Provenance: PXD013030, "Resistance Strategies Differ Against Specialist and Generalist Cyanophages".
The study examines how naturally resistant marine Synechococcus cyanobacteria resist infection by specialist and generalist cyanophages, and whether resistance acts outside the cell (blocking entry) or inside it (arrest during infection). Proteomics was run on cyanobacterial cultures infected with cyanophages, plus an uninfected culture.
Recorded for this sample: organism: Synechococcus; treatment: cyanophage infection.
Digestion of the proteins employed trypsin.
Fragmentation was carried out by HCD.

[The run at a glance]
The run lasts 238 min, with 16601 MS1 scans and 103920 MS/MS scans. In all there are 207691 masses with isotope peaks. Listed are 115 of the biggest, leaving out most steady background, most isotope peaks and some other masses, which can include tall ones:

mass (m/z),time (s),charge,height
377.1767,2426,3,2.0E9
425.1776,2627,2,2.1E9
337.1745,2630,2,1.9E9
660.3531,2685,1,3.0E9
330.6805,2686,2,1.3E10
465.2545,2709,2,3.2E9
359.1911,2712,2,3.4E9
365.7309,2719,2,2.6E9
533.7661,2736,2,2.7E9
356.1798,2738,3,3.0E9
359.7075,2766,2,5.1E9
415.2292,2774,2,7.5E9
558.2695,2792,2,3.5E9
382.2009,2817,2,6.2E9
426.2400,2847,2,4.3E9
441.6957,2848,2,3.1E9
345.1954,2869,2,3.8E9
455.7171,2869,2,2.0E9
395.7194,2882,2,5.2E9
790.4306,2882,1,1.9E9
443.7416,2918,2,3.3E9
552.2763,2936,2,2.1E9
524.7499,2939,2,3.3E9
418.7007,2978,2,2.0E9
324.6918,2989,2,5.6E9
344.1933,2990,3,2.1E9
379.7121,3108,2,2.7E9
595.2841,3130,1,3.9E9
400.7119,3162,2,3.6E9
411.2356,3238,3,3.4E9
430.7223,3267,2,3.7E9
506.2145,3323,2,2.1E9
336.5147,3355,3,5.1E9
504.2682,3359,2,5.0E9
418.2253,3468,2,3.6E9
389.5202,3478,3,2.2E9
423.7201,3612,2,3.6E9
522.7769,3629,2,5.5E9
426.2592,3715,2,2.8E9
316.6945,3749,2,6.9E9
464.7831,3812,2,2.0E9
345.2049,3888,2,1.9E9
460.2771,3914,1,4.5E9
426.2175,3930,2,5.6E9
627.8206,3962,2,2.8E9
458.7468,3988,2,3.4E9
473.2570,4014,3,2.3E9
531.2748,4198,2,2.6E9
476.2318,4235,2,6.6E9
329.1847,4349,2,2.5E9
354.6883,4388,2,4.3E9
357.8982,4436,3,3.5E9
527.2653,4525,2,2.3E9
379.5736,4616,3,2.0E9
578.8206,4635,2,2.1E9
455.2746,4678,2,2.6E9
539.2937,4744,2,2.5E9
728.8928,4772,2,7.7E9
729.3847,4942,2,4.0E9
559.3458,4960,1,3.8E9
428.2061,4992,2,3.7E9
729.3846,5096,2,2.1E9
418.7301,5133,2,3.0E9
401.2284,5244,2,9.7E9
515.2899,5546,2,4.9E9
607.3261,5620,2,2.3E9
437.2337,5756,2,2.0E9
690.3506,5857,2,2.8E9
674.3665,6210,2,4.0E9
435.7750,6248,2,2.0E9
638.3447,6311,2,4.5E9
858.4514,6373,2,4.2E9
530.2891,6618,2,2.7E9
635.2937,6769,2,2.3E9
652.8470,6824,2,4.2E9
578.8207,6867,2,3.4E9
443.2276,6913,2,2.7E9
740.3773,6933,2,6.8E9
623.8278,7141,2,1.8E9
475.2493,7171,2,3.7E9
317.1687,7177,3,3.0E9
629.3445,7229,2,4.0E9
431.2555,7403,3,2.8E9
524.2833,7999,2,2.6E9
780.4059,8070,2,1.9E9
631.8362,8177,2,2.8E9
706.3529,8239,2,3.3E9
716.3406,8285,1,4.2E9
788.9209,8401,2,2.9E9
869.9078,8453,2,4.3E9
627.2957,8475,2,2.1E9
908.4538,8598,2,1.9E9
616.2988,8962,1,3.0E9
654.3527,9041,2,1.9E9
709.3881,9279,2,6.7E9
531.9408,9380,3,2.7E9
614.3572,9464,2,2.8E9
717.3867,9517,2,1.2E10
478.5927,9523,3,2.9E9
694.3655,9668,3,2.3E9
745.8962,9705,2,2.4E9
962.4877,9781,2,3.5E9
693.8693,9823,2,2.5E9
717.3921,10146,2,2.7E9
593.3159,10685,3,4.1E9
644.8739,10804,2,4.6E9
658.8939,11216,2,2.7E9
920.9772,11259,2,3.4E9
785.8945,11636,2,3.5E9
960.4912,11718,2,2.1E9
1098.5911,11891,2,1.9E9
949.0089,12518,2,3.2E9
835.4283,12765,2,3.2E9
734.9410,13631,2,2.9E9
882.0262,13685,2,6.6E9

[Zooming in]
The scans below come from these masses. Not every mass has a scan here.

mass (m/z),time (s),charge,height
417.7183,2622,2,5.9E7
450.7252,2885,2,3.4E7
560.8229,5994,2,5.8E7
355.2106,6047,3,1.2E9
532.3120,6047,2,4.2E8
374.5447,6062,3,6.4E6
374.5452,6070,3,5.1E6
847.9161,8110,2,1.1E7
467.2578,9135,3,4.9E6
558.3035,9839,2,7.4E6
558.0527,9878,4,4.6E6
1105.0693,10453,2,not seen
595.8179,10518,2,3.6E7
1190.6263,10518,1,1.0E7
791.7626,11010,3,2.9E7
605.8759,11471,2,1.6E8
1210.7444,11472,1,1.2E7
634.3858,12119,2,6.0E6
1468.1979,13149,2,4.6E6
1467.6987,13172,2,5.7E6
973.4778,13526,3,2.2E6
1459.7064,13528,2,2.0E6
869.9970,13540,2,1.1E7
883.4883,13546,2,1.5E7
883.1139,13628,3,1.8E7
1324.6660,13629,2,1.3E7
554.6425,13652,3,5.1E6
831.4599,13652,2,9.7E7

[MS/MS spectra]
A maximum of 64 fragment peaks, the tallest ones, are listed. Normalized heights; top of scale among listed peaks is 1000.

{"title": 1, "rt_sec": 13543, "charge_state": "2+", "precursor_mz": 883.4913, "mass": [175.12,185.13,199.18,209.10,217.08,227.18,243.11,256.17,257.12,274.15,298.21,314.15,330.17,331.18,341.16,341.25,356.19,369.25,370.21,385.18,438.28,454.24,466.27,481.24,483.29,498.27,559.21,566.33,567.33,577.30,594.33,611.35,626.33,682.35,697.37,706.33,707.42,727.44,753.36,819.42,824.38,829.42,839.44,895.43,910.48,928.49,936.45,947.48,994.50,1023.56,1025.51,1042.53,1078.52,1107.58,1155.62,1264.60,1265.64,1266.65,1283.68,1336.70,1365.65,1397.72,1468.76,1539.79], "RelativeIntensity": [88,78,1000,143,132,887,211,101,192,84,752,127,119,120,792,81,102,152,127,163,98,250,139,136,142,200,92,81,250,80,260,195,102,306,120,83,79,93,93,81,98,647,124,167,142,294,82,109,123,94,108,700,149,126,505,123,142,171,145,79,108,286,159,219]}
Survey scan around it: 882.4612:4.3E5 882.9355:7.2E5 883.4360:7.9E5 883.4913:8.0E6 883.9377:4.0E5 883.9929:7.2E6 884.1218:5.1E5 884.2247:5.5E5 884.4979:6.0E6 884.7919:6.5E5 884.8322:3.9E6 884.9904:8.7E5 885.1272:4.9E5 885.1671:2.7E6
Peptide: LIAANQLNVFDLLHAN
How sure: 90%
Annotation: 185.13 is internal-IA; 199.18 is a2; 209.10 is internal-HA; 227.18 is b2; 243.11 is internal-NQ; 256.17 is internal-IAA; 257.12 is internal-AAN; 298.21 is b3; 314.15 is internal-ANQ; 341.16 is y3; 341.25 is a4; 356.19 is internal-NQL; 369.25 is b4; 370.21 is internal-IAAN; 385.18 is internal-AANQ; 454.24 is y4; 466.27 is b5-NH3; 483.29 is b5; 567.33 is y5; 594.33 is b6-NH3; 611.35 is b6; 682.35 is y6; 829.42 is y7; 910.48 is y8-H2O; 928.49 is y8; 1025.51 is y9-NH3; 1042.53 is y9; 1155.62 is y10; 1266.65 is y11-NH3; 1283.68 is y11; 1397.72 is y12; 1468.76 is y13; 1539.79 is y14

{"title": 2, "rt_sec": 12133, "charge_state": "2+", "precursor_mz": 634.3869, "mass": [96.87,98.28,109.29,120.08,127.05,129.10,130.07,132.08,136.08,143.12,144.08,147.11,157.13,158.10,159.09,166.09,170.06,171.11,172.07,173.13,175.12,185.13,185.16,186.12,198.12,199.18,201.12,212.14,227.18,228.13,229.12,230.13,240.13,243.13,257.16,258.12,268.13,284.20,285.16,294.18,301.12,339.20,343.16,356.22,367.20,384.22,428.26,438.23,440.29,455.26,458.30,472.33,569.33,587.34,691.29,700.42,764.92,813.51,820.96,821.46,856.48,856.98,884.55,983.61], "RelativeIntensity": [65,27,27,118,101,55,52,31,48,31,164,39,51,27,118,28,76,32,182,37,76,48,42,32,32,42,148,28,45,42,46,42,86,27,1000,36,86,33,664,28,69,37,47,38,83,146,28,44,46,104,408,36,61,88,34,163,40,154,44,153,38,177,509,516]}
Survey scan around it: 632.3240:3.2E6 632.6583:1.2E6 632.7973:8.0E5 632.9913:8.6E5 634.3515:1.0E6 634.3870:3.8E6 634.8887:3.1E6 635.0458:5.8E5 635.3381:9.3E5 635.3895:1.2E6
Peptide: (+57.02)-NLVALLEPTLK
How sure: 70%
Annotation: 129.10 is y1-H2O; 143.12 is internal-VA-CO; 144.08 is a1; 147.11 is y1; 157.13 is internal-AL-CO; 171.11 is internal-VA; 172.07 is b1; 185.13 is internal-AL; 199.18 is internal-LL-CO; 227.18 is internal-LL; 243.13 is internal-LE; 257.16 is a2; 268.13 is b2-NH3; 284.20 is internal-LVA; 285.16 is b2; 367.20 is b3-NH3; 384.22 is b3; 438.23 is b4-NH3; 440.29 is y4-H2O; 455.26 is b4; 458.30 is y4; 569.33 is y5-H2O; 587.34 is y5; 700.42 is y6; 813.51 is y7; 884.55 is y8; 983.61 is y9

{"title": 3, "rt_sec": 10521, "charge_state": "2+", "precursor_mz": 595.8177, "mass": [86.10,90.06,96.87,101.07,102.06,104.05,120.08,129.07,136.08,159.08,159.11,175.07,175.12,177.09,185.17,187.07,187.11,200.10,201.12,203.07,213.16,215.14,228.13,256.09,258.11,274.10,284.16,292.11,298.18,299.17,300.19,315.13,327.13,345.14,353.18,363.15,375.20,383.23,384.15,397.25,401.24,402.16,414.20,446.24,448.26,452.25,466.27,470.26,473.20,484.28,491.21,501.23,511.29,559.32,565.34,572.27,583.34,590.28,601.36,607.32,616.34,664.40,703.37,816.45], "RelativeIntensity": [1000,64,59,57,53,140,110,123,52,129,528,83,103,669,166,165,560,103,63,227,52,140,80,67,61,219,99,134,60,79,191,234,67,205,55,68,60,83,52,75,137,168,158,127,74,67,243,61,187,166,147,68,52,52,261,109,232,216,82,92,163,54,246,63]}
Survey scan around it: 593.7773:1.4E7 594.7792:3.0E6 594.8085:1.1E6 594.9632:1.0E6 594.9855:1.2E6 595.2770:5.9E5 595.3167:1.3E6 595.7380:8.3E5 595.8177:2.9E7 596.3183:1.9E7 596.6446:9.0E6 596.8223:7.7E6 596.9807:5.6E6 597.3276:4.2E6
Peptide: SVITTVVGAADSA
How sure: 99%
Annotation: 86.10 is Imm-L/I; 90.06 is y1; 101.07 is internal-GA-CO; 129.07 is internal-GA; 159.08 is y2-H2O; 159.11 is a2; 175.07 is internal-DS-CO; 177.09 is y2; 185.17 is internal-VI-CO; 187.07 is internal-AD; 187.11 is b2; 200.10 is internal-GAA; 201.12 is internal-TV; 203.07 is internal-DS; 213.16 is internal-VI; 215.14 is internal-IT; 228.13 is internal-VGA; 258.11 is internal-AAD; 274.10 is y3-H2O; 292.11 is y3; 299.17 is internal-VGAA; 300.19 is b3; 315.13 is internal-GAAD; 345.14 is y4-H2O; 363.15 is y4; 383.23 is b4-H2O; 401.24 is b4; 473.20 is y6-H2O; 484.28 is b5-H2O; 491.21 is y6; 572.27 is y7-H2O; 583.34 is b6-H2O; 590.28 is y7; 601.36 is b6

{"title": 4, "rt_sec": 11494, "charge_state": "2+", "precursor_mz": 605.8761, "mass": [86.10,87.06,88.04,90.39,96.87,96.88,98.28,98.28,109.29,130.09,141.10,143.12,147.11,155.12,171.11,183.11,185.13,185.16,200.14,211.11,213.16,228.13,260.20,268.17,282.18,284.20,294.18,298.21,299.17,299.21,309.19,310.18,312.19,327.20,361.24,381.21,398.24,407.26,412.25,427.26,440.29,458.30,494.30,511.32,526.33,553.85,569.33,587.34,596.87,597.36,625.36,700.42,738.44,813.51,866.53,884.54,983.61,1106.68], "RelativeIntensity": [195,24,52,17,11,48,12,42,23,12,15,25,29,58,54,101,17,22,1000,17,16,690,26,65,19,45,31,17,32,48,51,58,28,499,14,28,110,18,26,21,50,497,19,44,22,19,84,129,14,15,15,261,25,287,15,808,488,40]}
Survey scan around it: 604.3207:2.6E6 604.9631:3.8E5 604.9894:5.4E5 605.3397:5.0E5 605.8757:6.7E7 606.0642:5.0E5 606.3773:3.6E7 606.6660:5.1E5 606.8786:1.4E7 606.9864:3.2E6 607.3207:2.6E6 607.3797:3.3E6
Peptide: NLVALLEPTLK
How sure: 99%
Annotation: 86.10 is Imm-L/I; 87.06 is a1; 130.09 is y1-NH3; 143.12 is internal-VA-CO; 147.11 is y1; 171.11 is internal-VA; 185.13 is internal-AL; 185.16 is internal-LV-CO; 200.14 is a2; 211.11 is b2-NH3; 213.16 is internal-LV; 228.13 is b2; 260.20 is y2; 284.20 is internal-LVA; 294.18 is internal-PTL-H2O; 298.21 is internal-ALL; 299.21 is a3; 309.19 is b3-H2O; 310.18 is b3-NH3; 312.19 is internal-PTL; 327.20 is b3; 361.24 is y3; 381.21 is b4-NH3; 398.24 is b4; 407.26 is y7^2; 427.26 is internal-ALLE; 440.29 is y4-H2O; 458.30 is y4; 494.30 is b5-NH3; 511.32 is b5; 569.33 is y5-H2O; 587.34 is y5; 596.87 is precursor-H2O^2; 597.36 is precursor-NH3^2; 700.42 is y6; 813.51 is y7; 866.53 is y8-H2O; 884.54 is y8; 983.61 is y9

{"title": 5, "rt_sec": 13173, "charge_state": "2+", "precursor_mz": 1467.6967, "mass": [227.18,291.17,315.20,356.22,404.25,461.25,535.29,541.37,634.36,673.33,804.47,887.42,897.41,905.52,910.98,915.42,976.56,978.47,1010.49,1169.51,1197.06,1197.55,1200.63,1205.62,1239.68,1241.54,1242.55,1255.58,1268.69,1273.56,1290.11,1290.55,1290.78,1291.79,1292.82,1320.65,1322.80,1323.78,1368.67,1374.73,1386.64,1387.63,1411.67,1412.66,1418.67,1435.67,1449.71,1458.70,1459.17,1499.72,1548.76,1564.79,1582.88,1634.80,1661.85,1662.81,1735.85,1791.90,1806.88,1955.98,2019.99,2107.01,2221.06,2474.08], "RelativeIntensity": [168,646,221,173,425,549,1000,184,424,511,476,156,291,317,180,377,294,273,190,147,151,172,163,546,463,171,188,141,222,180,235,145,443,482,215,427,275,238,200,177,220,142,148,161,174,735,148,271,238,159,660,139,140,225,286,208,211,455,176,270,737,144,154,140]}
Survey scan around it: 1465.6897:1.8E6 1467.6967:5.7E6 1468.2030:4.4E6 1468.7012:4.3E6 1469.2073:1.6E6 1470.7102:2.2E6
Peptide: ILEWGDGGSPNM(+15.99)ILDDGGDATGLVMLGSK
How sure: 99%
Annotation: 227.18 is b2; 291.17 is y3; 356.22 is b3; 404.25 is y4; 535.29 is y5; 634.36 is y6; 804.47 is y8; 887.42 is a9; 897.41 is b9-H2O; 905.52 is y9; 915.42 is b9; 976.56 is y10; 1010.49 is y20^2; 1197.06 is y25^2; 1205.62 is y13; 1273.56 is b12; 1290.11 is y26^2; 1320.65 is y14; 1386.64 is b13; 1418.67 is y15-NH3; 1435.67 is y15; 1458.70 is precursor-H2O^2; 1459.17 is precursor-NH3^2; 1499.72 is b14; 1548.76 is y16; 1661.85 is y17; 1955.98 is y20-CH4SO; 2019.99 is y20; 2107.01 is y21; 2221.06 is y23

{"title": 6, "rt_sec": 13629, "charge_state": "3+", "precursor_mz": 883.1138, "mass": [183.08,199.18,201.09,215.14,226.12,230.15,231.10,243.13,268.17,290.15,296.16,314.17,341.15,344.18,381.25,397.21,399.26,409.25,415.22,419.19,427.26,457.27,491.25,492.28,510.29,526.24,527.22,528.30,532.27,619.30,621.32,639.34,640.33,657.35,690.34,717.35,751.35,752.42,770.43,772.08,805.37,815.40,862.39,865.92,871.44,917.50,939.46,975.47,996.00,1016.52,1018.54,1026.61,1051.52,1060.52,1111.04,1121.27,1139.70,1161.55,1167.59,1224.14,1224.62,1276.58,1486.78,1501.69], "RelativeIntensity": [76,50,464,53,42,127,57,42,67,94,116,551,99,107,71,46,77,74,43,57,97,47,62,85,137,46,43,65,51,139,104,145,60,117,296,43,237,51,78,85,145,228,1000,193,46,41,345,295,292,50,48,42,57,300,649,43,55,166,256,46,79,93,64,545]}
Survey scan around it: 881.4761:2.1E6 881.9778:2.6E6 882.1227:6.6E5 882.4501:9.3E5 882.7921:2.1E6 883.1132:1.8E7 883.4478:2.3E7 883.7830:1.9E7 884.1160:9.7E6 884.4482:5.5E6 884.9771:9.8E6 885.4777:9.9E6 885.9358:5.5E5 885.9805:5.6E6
Peptide: EALLTELFTKPQDWLGDASLEDR
How sure: 99%
Annotation: 183.08 is b2-H2O; 201.09 is b2; 215.14 is internal-LT; 226.12 is internal-PQ; 230.15 is internal-TK; 231.10 is internal-TE; 243.13 is internal-EL; 290.15 is y2; 296.16 is b3-H2O; 314.17 is b3; 341.15 is internal-PQD; 344.18 is internal-LTE; 399.26 is a4; 409.25 is b4-H2O; 419.19 is y3; 427.26 is b4; 457.27 is internal-LLTE; 491.25 is internal-TELF; 510.29 is b5-H2O; 527.22 is internal-PQDW; 528.30 is b5; 532.27 is y4; 619.30 is y5; 639.34 is b6-H2O; 657.35 is b6; 690.34 is y6; 751.35 is y13^2; 752.42 is b7-H2O; 770.43 is b7; 805.37 is y7; 815.40 is y14^2; 862.39 is y8; 865.92 is y15^2; 917.50 is b8; 939.46 is y16^2; 975.47 is y9; 996.00 is y17^2; 1018.54 is b9; 1051.52 is y18-H2O^2; 1060.52 is y18^2; 1111.04 is y19^2; 1161.55 is y10; 1167.59 is y20^2; 1276.58 is y11; 1486.78 is b13; 1501.69 is y13

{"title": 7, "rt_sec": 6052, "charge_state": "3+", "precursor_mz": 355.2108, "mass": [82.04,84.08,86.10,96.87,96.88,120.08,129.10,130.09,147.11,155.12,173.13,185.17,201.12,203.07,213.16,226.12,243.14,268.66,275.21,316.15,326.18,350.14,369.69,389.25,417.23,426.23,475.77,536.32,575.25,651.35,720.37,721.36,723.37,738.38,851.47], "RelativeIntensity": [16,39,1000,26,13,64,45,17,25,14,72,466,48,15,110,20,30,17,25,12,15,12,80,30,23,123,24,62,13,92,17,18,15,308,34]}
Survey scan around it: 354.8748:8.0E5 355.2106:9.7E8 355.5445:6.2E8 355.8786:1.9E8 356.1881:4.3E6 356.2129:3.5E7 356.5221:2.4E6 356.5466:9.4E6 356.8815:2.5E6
Peptide: LVLSDFNKK
How sure: 99%
Annotation: 84.08 is Imm-K-NH3; 86.10 is Imm-L/I; 120.08 is Imm-F; 129.10 is y1-H2O; 130.09 is y1-NH3; 147.11 is y1; 173.13 is internal-LS-CO; 185.17 is a2; 201.12 is internal-LS; 203.07 is internal-SD; 213.16 is b2; 243.14 is internal-NK; 268.66 is y4^2; 275.21 is y2; 316.15 is internal-LSD; 326.18 is y5^2; 350.14 is internal-SDF; 369.69 is y6^2; 389.25 is y3; 417.23 is y7-H2O^2; 426.23 is y7^2; 475.77 is y8^2; 536.32 is y4; 651.35 is y5; 720.37 is y6-H2O; 721.36 is y6-NH3; 738.38 is y6; 851.47 is y7

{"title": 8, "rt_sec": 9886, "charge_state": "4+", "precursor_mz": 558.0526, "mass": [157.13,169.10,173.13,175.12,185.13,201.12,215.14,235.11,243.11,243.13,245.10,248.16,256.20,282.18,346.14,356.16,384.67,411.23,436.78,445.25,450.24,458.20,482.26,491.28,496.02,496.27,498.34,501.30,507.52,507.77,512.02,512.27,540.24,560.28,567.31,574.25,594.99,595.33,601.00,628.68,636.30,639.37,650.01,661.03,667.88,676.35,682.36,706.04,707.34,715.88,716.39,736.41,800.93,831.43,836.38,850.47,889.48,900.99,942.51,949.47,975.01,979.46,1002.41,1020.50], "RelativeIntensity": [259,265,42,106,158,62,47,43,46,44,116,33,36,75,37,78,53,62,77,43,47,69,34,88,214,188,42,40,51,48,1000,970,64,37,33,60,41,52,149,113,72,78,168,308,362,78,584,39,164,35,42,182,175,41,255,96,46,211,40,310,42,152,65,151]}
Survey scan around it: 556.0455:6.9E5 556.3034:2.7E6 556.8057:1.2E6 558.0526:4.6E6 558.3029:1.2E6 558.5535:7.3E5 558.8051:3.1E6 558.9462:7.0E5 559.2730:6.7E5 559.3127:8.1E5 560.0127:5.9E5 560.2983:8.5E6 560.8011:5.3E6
Peptide: LAPM(+15.99)TVEHGYLEFARPILR
How sure: 99%
Annotation: 157.13 is a2; 175.12 is y1; 185.13 is b2; 282.18 is b3; 346.14 is internal-PM(+15.99)T; 436.78 is y7^2; 491.28 is y12^3; 498.34 is y4; 512.02 is y17^4; 512.27 is y17^4 iso1; 567.31 is y14^3; 574.25 is internal-PM(+15.99)TVE; 601.00 is y15^3; 639.37 is y10^2; 650.01 is y16^3; 667.88 is y11^2; 682.36 is y17^3; 706.04 is y18^3; 736.41 is y12^2; 800.93 is y13^2; 850.47 is y14^2; 900.99 is y15^2

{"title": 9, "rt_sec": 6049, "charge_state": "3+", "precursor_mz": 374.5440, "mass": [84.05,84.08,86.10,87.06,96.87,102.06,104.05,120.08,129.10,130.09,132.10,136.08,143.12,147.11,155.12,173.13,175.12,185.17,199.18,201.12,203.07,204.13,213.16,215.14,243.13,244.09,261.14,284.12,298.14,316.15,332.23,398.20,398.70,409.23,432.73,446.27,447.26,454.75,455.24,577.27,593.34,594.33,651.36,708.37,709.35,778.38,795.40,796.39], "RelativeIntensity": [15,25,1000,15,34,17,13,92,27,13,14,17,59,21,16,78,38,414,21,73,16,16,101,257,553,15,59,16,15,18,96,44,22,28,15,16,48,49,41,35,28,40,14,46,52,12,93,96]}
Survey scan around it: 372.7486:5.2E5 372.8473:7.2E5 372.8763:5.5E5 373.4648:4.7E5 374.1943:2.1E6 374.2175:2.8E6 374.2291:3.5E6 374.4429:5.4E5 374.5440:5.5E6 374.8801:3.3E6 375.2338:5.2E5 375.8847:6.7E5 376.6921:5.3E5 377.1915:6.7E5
Against scan 7, the neutral mass is about 58.00 Da heavier. Recurring here: scan 7's b2 and y1. Shifted by that mass, divided by the ion's charge: that scan's y3 to 447.26, y4 to 594.33, y5 to 709.35, y6 to 796.39, y6^2 to 398.70.
Peptide: LVLSDFNK(+58.01)K
How sure: 75%
Annotation: 84.08 is Imm-K-NH3; 86.10 is Imm-L/I; 87.06 is Imm-N; 120.08 is Imm-F; 129.10 is y1-H2O; 130.09 is y1-NH3; 147.11 is y1; 173.13 is internal-LS-CO; 185.17 is a2; 201.12 is internal-LS; 203.07 is internal-SD; 213.16 is b2; 298.14 is internal-LSD-H2O; 316.15 is internal-LSD; 398.70 is y6^2; 447.26 is y3; 455.24 is y7^2; 594.33 is y4; 709.35 is y5; 778.38 is y6-H2O; 796.39 is y6

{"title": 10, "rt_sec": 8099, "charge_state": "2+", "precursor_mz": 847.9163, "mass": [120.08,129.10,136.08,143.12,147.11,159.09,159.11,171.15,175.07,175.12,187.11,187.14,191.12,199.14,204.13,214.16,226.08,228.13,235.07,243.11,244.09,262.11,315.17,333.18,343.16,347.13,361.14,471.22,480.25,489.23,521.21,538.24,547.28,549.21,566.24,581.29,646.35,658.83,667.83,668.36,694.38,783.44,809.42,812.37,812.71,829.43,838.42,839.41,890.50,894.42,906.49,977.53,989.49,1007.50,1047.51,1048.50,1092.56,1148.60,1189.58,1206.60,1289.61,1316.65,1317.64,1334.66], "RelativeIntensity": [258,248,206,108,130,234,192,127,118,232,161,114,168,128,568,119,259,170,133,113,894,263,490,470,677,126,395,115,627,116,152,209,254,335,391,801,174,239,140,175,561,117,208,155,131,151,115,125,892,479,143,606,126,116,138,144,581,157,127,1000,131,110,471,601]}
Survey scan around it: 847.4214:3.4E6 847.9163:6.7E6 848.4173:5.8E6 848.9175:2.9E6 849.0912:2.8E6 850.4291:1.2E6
Peptide: SSSVQNDSPVLTFEGK
How sure: 99%
Annotation: 120.08 is Imm-F; 129.10 is y1-H2O; 147.11 is y1; 175.07 is b2; 187.11 is y2-NH3; 204.13 is y2; 228.13 is internal-VQ; 243.11 is internal-QN; 244.09 is b3-H2O; 262.11 is b3; 315.17 is y3-H2O; 333.18 is y3; 343.16 is b4-H2O; 471.22 is b5-H2O; 480.25 is y4; 489.23 is b5; 581.29 is y5; 658.83 is y12-H2O^2; 667.83 is y12^2; 694.38 is y6; 839.41 is precursor-NH3^2; 890.50 is y8; 977.53 is y9; 1092.56 is y10; 1189.58 is y11-NH3; 1206.60 is y11; 1316.65 is y12-H2O; 1317.64 is y12-NH3; 1334.66 is y12

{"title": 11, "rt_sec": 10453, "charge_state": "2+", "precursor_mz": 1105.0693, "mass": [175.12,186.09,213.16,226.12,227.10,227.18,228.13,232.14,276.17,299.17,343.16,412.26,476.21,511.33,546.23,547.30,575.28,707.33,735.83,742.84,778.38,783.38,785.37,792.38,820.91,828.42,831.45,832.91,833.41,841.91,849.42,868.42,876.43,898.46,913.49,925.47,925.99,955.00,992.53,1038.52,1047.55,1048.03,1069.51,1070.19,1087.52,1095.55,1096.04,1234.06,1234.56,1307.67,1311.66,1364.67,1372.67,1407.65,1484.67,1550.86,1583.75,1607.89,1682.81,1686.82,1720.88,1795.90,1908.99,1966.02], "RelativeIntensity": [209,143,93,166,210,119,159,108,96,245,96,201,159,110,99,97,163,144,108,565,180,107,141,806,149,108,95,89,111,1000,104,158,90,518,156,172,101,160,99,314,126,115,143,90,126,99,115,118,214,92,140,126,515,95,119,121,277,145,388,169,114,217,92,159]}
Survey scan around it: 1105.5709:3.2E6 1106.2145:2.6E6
Peptide: LGPEGREEGISC(+57.02)QAVVLLGQP
How sure: 99%
Annotation: 186.09 is internal-GQ; 213.16 is internal-VL; 226.12 is y2-H2O; 227.10 is y2-NH3; 227.18 is internal-LL; 299.17 is internal-QAV; 412.26 is internal-LLGQ; 707.33 is b13^2; 742.84 is b14^2; 783.38 is b15-H2O^2; 792.38 is b15^2; 832.91 is b16-H2O^2; 833.41 is b16-NH3^2; 841.91 is b16^2; 868.42 is b8; 898.46 is b17^2; 955.00 is b18^2; 1038.52 is b10; 1047.55 is b20^2; 1484.67 is b14; 1583.75 is b15; 1682.81 is b16; 1795.90 is b17; 1908.99 is b18; 1966.02 is b19

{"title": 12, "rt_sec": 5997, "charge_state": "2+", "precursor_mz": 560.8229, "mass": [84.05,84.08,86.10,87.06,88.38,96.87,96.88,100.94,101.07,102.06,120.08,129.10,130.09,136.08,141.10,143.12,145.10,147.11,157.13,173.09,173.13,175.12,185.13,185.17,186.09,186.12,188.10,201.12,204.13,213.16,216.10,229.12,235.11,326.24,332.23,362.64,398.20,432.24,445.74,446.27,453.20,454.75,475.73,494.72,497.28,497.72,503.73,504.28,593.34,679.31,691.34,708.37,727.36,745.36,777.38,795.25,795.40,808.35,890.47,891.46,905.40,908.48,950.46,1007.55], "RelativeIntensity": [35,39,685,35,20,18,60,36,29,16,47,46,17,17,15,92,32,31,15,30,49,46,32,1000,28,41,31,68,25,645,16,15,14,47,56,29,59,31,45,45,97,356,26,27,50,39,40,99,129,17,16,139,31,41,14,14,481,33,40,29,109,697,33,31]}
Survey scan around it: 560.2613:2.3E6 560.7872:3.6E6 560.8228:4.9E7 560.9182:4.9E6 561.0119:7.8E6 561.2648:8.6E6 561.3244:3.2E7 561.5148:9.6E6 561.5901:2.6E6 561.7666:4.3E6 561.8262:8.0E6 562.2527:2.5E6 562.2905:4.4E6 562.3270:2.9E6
Against scan 7, this peptide measures about 57.02 Da heavier. Shared peaks include scan 7's b2 and y1. Shifted by that mass: that scan's y2 to 332.23, y3 to 446.27, y4 to 593.34, y5 to 708.37, y6 to 795.40.
Peptide: LVLSDFNK(+57.02)K
How sure: 75%
Annotation: 84.08 is Imm-K-NH3; 86.10 is Imm-L/I; 87.06 is Imm-N; 120.08 is Imm-F; 129.10 is y1-H2O; 130.09 is y1-NH3; 147.11 is y1; 173.13 is internal-LS-CO; 185.17 is a2; 201.12 is internal-LS; 213.16 is b2; 326.24 is b3; 332.23 is y2; 398.20 is y6^2; 445.74 is y7-H2O^2; 446.27 is y3; 454.75 is y7^2; 504.28 is y8^2; 593.34 is y4; 691.34 is y5-NH3; 708.37 is y5; 777.38 is y6-H2O; 795.40 is y6; 890.47 is y7-H2O; 891.46 is y7-NH3; 908.48 is y7; 1007.55 is y8

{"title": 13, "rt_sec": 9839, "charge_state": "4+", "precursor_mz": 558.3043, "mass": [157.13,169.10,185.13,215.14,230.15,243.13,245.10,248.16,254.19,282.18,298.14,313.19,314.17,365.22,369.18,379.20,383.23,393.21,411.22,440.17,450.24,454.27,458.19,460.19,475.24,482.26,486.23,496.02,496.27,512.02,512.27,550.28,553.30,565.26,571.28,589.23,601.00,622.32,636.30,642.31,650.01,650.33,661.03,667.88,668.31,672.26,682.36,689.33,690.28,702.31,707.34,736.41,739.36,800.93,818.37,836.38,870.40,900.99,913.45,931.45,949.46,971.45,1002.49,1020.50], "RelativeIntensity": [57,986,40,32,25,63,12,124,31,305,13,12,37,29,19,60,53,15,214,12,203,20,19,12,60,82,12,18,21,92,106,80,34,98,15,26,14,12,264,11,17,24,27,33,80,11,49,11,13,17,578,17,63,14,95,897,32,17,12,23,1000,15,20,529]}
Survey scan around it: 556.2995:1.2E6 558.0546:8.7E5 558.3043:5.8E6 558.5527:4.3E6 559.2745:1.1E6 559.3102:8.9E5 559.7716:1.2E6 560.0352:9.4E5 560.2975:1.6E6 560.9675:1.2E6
Peptide: LAPM(+15.99)TVEHGYLEFARPILR at M+1
How sure: 50%
Annotation: 157.13 is a2; 185.13 is b2; 254.19 is a3; 282.18 is b3; 365.22 is b4-CH4SO; 512.02 is y17^4; 512.27 is y17^4 iso1; 601.00 is y15^3; 650.01 is y16^3; 667.88 is y11^2; 682.36 is y17^3; 736.41 is y12^2; 800.93 is y13^2; 900.99 is y15^2

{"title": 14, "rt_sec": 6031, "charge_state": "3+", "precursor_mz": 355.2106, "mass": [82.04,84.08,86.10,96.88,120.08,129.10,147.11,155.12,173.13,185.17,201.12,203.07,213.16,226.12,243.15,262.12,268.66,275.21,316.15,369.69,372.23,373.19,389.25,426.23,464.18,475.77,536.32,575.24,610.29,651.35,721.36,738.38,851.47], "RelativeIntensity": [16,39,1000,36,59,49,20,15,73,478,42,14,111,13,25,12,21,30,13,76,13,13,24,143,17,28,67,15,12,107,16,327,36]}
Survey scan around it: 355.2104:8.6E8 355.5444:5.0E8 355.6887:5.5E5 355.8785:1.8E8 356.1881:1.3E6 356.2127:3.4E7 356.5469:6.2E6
The same precursor as scan 7 and at about the same time. Shared peaks include scan 7's y4, y4^2, y5, y6, y6^2, y7, y7^2 and y8^2.
Peptide: LVLSDFNKK
How sure: 99%
Annotation: 84.08 is Imm-K-NH3; 86.10 is Imm-L/I; 120.08 is Imm-F; 129.10 is y1-H2O; 147.11 is y1; 173.13 is internal-LS-CO; 185.17 is a2; 201.12 is internal-LS; 203.07 is internal-SD; 213.16 is b2; 243.15 is internal-NK; 262.12 is internal-FN; 268.66 is y4^2; 275.21 is y2; 316.15 is internal-LSD; 369.69 is y6^2; 372.23 is y3-NH3; 389.25 is y3; 426.23 is y7^2; 464.18 is internal-SDFN; 475.77 is y8^2; 536.32 is y4; 651.35 is y5; 721.36 is y6-NH3; 738.38 is y6; 851.47 is y7

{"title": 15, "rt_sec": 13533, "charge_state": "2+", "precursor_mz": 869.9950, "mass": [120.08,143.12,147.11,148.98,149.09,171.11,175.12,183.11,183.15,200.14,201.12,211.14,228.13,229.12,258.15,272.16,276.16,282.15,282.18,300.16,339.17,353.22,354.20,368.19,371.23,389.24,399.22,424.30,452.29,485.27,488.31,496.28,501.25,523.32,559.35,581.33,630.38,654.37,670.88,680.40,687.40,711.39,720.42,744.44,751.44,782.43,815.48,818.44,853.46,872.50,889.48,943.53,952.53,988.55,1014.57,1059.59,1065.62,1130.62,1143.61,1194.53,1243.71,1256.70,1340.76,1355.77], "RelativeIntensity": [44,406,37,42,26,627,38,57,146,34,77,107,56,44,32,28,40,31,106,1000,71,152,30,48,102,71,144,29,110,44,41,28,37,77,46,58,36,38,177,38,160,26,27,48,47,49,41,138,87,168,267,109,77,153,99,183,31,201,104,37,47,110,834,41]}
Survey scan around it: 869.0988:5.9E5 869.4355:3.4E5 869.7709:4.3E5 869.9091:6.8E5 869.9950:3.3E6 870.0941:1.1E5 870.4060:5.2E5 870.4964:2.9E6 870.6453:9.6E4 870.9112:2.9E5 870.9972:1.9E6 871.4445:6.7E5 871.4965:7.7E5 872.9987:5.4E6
Peptide: GIEVPIAAVAMGAAVIEK
How sure: 99%
Annotation: 143.12 is a2; 147.11 is y1; 171.11 is b2; 183.15 is internal-PI-CO; 201.12 is internal-EV-CO; 211.14 is internal-PI; 229.12 is internal-EV; 258.15 is y2-H2O; 272.16 is a3; 276.16 is y2; 282.15 is b3-H2O; 282.18 is internal-PIA; 300.16 is b3; 353.22 is internal-PIAA; 371.23 is y3-H2O; 389.24 is y3; 399.22 is b4; 452.29 is internal-PIAAV; 488.31 is y4; 496.28 is b5; 523.32 is internal-PIAAVA; 559.35 is y5; 630.38 is y6; 670.88 is y14^2; 680.40 is b7; 687.40 is y7; 720.42 is y15^2; 751.44 is b8; 818.44 is y8; 889.48 is y9; 988.55 is y10; 1059.59 is y11; 1130.62 is y12; 1243.71 is y13; 1340.76 is y14

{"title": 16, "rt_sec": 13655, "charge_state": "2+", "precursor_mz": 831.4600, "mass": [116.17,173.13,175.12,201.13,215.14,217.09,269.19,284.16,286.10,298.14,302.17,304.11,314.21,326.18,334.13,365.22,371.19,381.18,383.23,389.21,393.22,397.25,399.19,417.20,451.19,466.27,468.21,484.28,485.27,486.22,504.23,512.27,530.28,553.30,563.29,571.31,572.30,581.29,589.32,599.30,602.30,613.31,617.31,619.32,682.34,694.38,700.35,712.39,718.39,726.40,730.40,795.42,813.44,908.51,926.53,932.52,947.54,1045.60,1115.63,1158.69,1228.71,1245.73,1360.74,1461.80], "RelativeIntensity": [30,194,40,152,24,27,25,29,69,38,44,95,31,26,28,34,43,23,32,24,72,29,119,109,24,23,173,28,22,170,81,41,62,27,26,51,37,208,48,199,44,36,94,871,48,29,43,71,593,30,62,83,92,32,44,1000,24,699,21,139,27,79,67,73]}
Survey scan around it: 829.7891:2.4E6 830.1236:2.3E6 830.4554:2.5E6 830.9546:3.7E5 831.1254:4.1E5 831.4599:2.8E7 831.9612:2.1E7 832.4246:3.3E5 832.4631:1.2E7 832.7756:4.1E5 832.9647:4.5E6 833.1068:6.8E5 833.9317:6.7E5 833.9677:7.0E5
Peptide: SITDSLITLVPEAFR
How sure: 99%
Annotation: 173.13 is a2; 175.12 is y1; 201.13 is b2; 284.16 is b3-H2O; 286.10 is internal-TDS-H2O; 298.14 is internal-PEA; 302.17 is b3; 304.11 is internal-TDS; 393.22 is y3; 399.19 is b4-H2O; 417.20 is b4; 486.22 is b5-H2O; 504.23 is b5; 589.32 is a6; 599.30 is b6-H2O; 602.30 is y5-NH3; 617.31 is b6; 619.32 is y5; 712.39 is b7-H2O; 718.39 is y6; 730.40 is b7; 813.44 is b8-H2O; 926.53 is b9-H2O; 932.52 is y8; 1045.60 is y9; 1158.69 is y10; 1228.71 is y11-NH3; 1245.73 is y11; 1360.74 is y12; 1461.80 is y13

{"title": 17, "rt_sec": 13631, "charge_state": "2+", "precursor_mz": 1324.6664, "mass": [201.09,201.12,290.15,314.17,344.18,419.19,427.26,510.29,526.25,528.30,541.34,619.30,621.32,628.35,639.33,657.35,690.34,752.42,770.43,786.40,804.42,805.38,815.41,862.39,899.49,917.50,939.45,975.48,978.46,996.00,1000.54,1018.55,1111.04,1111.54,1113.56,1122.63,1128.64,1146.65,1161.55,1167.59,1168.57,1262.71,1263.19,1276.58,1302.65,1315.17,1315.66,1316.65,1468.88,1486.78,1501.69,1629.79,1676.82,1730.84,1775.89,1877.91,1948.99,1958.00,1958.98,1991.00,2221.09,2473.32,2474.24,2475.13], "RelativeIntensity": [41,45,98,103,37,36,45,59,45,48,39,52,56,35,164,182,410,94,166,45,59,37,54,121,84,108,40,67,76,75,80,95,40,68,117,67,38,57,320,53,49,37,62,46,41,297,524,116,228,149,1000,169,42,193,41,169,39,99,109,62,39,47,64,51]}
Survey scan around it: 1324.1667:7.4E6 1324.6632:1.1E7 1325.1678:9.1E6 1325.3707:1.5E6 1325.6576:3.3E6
Peptide: EALLTELFTKPQDWLGDASLEDR at M+1
How sure: 99%
Annotation: 201.09 is b2; 201.12 is internal-SL; 290.15 is y2; 314.17 is b3; 344.18 is internal-LTE; 419.19 is y3; 427.26 is b4; 510.29 is b5-H2O; 528.30 is b5; 619.30 is y5; 639.33 is b6-H2O; 657.35 is b6; 690.34 is y6; 752.42 is b7-H2O; 770.43 is b7; 862.39 is y8; 899.49 is b8-H2O; 917.50 is b8; 939.45 is y16^2; 975.48 is y9; 996.00 is y17^2; 1000.54 is b9-H2O; 1018.55 is b9; 1111.04 is y19^2; 1111.54 is y19^2 iso1; 1128.64 is b10-H2O; 1146.65 is b10; 1161.55 is y10; 1167.59 is y20^2; 1276.58 is y11; 1315.17 is precursor-H2O^2; 1315.66 is precursor-NH3^2; 1486.78 is b13; 1501.69 is y13; 1629.79 is y14; 1730.84 is y15; 1877.91 is y16; 1958.00 is b17; 1991.00 is y17; 2221.09 is y19

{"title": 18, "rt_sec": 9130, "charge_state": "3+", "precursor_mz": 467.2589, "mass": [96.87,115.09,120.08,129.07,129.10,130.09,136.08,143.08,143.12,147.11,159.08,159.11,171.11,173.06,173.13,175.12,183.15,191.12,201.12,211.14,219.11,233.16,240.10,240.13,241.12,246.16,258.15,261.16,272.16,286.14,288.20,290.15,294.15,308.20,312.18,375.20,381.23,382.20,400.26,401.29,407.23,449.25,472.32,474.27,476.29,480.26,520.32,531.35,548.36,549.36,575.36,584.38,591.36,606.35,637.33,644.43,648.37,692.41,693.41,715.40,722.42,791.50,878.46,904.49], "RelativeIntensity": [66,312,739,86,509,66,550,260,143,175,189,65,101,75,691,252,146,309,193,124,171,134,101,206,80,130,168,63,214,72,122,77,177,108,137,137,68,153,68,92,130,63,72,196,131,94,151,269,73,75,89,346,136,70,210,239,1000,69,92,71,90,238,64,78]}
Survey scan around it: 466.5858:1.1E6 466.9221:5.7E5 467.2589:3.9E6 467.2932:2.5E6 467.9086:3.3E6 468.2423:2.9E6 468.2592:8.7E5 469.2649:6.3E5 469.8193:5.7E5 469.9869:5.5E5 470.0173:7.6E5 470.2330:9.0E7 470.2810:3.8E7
Peptide: DAPPLPAVYVEAR at M+2
How sure: 85%
Annotation: 136.08 is Imm-Y; 159.08 is a2; 175.12 is y1; 246.16 is y2; 375.20 is y3; 474.27 is y4; 606.35 is y11^2; 637.33 is y5; 904.49 is y8

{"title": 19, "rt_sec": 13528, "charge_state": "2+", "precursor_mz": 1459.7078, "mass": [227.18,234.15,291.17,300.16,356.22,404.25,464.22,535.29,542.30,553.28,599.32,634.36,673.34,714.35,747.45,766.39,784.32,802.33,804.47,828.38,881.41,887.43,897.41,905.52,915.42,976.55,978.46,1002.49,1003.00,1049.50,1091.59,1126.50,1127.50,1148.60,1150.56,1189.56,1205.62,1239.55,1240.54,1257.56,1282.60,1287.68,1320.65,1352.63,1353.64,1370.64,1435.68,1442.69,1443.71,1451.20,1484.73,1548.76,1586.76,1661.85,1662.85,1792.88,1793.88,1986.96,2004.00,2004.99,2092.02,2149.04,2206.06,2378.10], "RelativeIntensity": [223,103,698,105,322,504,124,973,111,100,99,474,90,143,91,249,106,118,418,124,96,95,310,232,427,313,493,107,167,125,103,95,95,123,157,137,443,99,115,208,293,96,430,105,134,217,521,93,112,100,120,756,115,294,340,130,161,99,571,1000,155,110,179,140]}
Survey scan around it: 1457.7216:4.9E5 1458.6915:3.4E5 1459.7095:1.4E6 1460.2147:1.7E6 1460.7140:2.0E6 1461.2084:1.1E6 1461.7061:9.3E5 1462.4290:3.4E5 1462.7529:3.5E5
Against scan 5, the neutral mass is about 15.98 Da lighter. Shared peaks include that scan's y8, y9, y10, y13, y14, y15, y16 and y17. Shifted by that mass, divided by the ion's charge: that scan's b12 to 1257.56, b13 to 1370.64, y20^2 to 1002.49.
Peptide: ILEWGDGGSPNMILDDGGDATGLVMLGSK
How sure: 99%
Annotation: 227.18 is b2; 234.15 is y2; 291.17 is y3; 356.22 is b3; 404.25 is y4; 535.29 is y5; 542.30 is b4; 599.32 is b5; 634.36 is y6; 714.35 is b6; 747.45 is y7; 804.47 is y8; 828.38 is b8; 887.43 is a9; 897.41 is b9-H2O; 905.52 is y9; 915.42 is b9; 976.55 is y10; 1002.49 is y20^2; 1003.00 is y20^2 iso1; 1091.59 is y11; 1148.60 is y12; 1205.62 is y13; 1239.55 is b12-H2O; 1257.56 is b12; 1320.65 is y14; 1352.63 is b13-H2O; 1353.64 is b13-H2O iso1; 1370.64 is b13; 1435.68 is y15; 1451.20 is precursor-NH3^2; 1548.76 is y16; 1661.85 is y17; 1662.85 is y17 iso1; 1792.88 is y18; 1793.88 is y18 iso1; 1986.96 is y20-NH3

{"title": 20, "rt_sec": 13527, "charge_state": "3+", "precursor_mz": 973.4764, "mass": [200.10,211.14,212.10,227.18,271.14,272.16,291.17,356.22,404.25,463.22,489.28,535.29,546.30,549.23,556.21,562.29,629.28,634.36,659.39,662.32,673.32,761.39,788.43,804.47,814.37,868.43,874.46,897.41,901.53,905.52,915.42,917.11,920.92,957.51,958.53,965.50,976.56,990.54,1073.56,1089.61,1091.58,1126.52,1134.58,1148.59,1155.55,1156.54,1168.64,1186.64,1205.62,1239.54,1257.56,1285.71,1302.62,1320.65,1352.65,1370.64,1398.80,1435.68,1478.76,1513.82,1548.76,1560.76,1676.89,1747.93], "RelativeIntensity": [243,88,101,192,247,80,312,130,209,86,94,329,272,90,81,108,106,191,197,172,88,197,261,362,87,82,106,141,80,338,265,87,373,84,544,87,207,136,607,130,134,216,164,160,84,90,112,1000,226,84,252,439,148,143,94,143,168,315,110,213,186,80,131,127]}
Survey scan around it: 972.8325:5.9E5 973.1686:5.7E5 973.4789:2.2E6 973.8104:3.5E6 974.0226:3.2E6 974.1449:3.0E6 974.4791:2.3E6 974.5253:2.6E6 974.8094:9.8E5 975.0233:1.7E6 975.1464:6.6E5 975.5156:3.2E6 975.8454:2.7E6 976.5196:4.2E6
Same neutral mass as scan 19, at another charge and at about the same time. Recurring here: scan 19's y9, y10, y11, y12, y13, y14, y15 and y16.
Peptide: ILEWGDGGSPNMILDDGGDATGLVMLGSK
How sure: 90%
Annotation: 212.10 is internal-PN; 227.18 is b2; 272.16 is internal-TGL; 291.17 is y3; 356.22 is b3; 404.25 is y4; 535.29 is y5; 634.36 is y6; 804.47 is y8; 897.41 is b9-H2O; 905.52 is y9; 915.42 is b9; 958.53 is y10-H2O; 976.56 is y10; 1073.56 is y11-H2O; 1091.58 is y11; 1126.52 is b11; 1148.59 is y12; 1205.62 is y13; 1239.54 is b12-H2O; 1257.56 is b12; 1320.65 is y14; 1370.64 is b13; 1435.68 is y15; 1548.76 is y16

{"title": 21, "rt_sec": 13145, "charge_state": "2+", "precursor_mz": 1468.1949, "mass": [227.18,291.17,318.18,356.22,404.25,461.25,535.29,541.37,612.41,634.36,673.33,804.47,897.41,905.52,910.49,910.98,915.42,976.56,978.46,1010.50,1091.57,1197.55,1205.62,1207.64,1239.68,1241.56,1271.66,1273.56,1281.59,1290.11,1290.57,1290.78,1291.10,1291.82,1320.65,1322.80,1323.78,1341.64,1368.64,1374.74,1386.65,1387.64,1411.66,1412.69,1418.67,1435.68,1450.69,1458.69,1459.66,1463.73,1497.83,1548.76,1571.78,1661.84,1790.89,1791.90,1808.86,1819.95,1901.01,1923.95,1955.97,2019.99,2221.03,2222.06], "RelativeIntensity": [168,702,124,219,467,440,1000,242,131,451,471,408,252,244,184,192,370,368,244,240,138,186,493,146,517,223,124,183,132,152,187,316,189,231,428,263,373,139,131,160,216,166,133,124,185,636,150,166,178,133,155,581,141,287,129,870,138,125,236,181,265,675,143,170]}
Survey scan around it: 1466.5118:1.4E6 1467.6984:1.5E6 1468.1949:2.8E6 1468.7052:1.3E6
Peptide: ILEWGDGGSPNM(+15.99)ILDDGGDATGLVMLGSK at M+1
How sure: 90%
Next best: ILEWGDGGSP(+15.99)NMILDDGGDATGLVMLGSK at M+1 [5%]
Annotation for the first candidate: 227.18 is b2; 291.17 is y3; 356.22 is b3; 404.25 is y4; 535.29 is y5; 634.36 is y6; 804.47 is y8; 897.41 is b9-H2O; 905.52 is y9; 915.42 is b9; 976.56 is y10; 1010.50 is y20^2; 1091.57 is y11; 1205.62 is y13; 1273.56 is b12; 1281.59 is y26-NH3^2; 1290.11 is y26^2; 1320.65 is y14; 1368.64 is b13-H2O; 1386.65 is b13; 1418.67 is y15-NH3; 1435.68 is y15; 1458.69 is precursor-H2O^2; 1548.76 is y16; 1661.84 is y17; 1790.89 is y18-H2O; 1791.90 is y18-H2O iso1; 1808.86 is y18; 1955.97 is y20-CH4SO; 2019.99 is y20; 2221.03 is y23

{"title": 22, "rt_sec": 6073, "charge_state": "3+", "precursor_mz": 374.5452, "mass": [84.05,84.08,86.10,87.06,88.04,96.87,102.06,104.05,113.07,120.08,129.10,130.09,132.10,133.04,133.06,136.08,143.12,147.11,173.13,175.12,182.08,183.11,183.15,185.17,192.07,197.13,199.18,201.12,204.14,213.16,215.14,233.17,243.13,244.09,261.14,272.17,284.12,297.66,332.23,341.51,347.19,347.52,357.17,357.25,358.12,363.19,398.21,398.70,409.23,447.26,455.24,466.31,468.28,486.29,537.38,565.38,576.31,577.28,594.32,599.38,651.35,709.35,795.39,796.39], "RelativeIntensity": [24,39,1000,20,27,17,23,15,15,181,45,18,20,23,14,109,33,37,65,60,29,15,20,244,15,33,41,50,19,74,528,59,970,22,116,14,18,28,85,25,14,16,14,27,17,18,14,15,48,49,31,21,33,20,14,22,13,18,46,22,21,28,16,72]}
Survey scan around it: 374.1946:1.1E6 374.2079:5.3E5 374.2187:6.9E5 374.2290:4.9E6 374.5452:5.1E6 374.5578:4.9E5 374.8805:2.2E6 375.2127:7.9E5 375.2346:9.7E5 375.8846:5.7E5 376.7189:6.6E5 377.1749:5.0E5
Against scan 7, this peptide measures about 58.00 Da heavier. Recurring here: that scan's b2 and y1. Shifted by that mass, divided by the ion's charge: scan 7's y3 to 447.26, y4 to 594.32, y4^2 to 297.66, y5 to 709.35, y6 to 796.39.
Peptide: LVLSDFNK(+58.01)K
How sure: 75%
Annotation: 84.08 is Imm-K-NH3; 86.10 is Imm-L/I; 87.06 is Imm-N; 88.04 is Imm-D; 120.08 is Imm-F; 129.10 is y1-H2O; 130.09 is y1-NH3; 147.11 is y1; 185.17 is a2; 213.16 is b2; 297.66 is y4^2; 398.70 is y6^2; 447.26 is y3; 455.24 is y7^2; 594.32 is y4; 709.35 is y5; 796.39 is y6

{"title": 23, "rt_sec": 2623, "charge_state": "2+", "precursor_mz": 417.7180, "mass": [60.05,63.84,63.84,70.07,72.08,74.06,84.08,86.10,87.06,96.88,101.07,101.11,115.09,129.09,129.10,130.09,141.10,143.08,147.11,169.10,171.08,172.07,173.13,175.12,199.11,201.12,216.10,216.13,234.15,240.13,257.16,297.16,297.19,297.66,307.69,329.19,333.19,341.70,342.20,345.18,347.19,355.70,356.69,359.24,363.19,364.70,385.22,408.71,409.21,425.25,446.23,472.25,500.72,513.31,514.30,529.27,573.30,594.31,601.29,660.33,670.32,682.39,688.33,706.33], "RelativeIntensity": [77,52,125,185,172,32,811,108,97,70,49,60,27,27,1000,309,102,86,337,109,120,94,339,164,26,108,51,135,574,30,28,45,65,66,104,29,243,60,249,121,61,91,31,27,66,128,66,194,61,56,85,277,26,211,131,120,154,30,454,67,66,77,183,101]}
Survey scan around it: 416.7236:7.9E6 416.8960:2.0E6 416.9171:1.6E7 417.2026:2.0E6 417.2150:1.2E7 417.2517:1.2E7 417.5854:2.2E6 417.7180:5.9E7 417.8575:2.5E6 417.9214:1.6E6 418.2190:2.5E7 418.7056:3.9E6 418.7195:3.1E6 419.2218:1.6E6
Peptide: SLRDESK
How sure: 90%
Annotation: 60.05 is a1; 84.08 is Imm-K-NH3; 86.10 is Imm-L/I; 101.11 is Imm-K; 129.10 is y1-H2O; 130.09 is y1-NH3; 147.11 is y1; 173.13 is a2; 201.12 is b2; 216.13 is y2-H2O; 234.15 is y2; 345.18 is y3-H2O; 363.19 is y3; 408.71 is precursor-H2O^2; 409.21 is precursor-NH3^2; 472.25 is b4; 573.30 is a5; 601.29 is b5; 660.33 is a6; 670.32 is b6-H2O; 688.33 is b6

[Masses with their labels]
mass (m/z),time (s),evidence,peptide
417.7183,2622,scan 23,SLRDESK
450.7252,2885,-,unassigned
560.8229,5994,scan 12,LVLSDFNK(+57.02)K (uncertain)
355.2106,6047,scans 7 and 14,LVLSDFNKK
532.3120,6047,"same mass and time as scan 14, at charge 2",LVLSDFNKK
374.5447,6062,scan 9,LVLSDFNK(+58.01)K (uncertain)
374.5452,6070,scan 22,LVLSDFNK(+58.01)K (uncertain)
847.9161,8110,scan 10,SSSVQNDSPVLTFEGK
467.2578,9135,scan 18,DAPPLPAVYVEAR at M+2
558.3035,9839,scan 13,LAPM(+15.99)TVEHGYLEFARPILR at M+1 (only a guess)
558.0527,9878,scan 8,LAPM(+15.99)TVEHGYLEFARPILR
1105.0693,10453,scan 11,LGPEGREEGISC(+57.02)QAVVLLGQP
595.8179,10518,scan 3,SVITTVVGAADSA
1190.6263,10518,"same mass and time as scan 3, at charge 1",SVITTVVGAADSA
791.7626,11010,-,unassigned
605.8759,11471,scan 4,NLVALLEPTLK
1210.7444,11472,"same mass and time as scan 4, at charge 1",NLVALLEPTLK
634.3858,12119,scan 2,(+57.02)-NLVALLEPTLK (uncertain)
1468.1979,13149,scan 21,ILEWGDGGSPNM(+15.99)ILDDGGDATGLVMLGSK at M+1 (site uncertain)
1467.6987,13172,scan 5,ILEWGDGGSPNM(+15.99)ILDDGGDATGLVMLGSK
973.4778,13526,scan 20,ILEWGDGGSPNMILDDGGDATGLVMLGSK
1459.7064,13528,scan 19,ILEWGDGGSPNMILDDGGDATGLVMLGSK
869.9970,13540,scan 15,GIEVPIAAVAMGAAVIEK
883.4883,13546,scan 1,LIAANQLNVFDLLHAN
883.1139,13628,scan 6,EALLTELFTKPQDWLGDASLEDR
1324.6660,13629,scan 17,EALLTELFTKPQDWLGDASLEDR at M+1
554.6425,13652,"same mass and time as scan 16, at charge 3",SITDSLITLVPEAFR
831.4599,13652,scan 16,SITDSLITLVPEAFR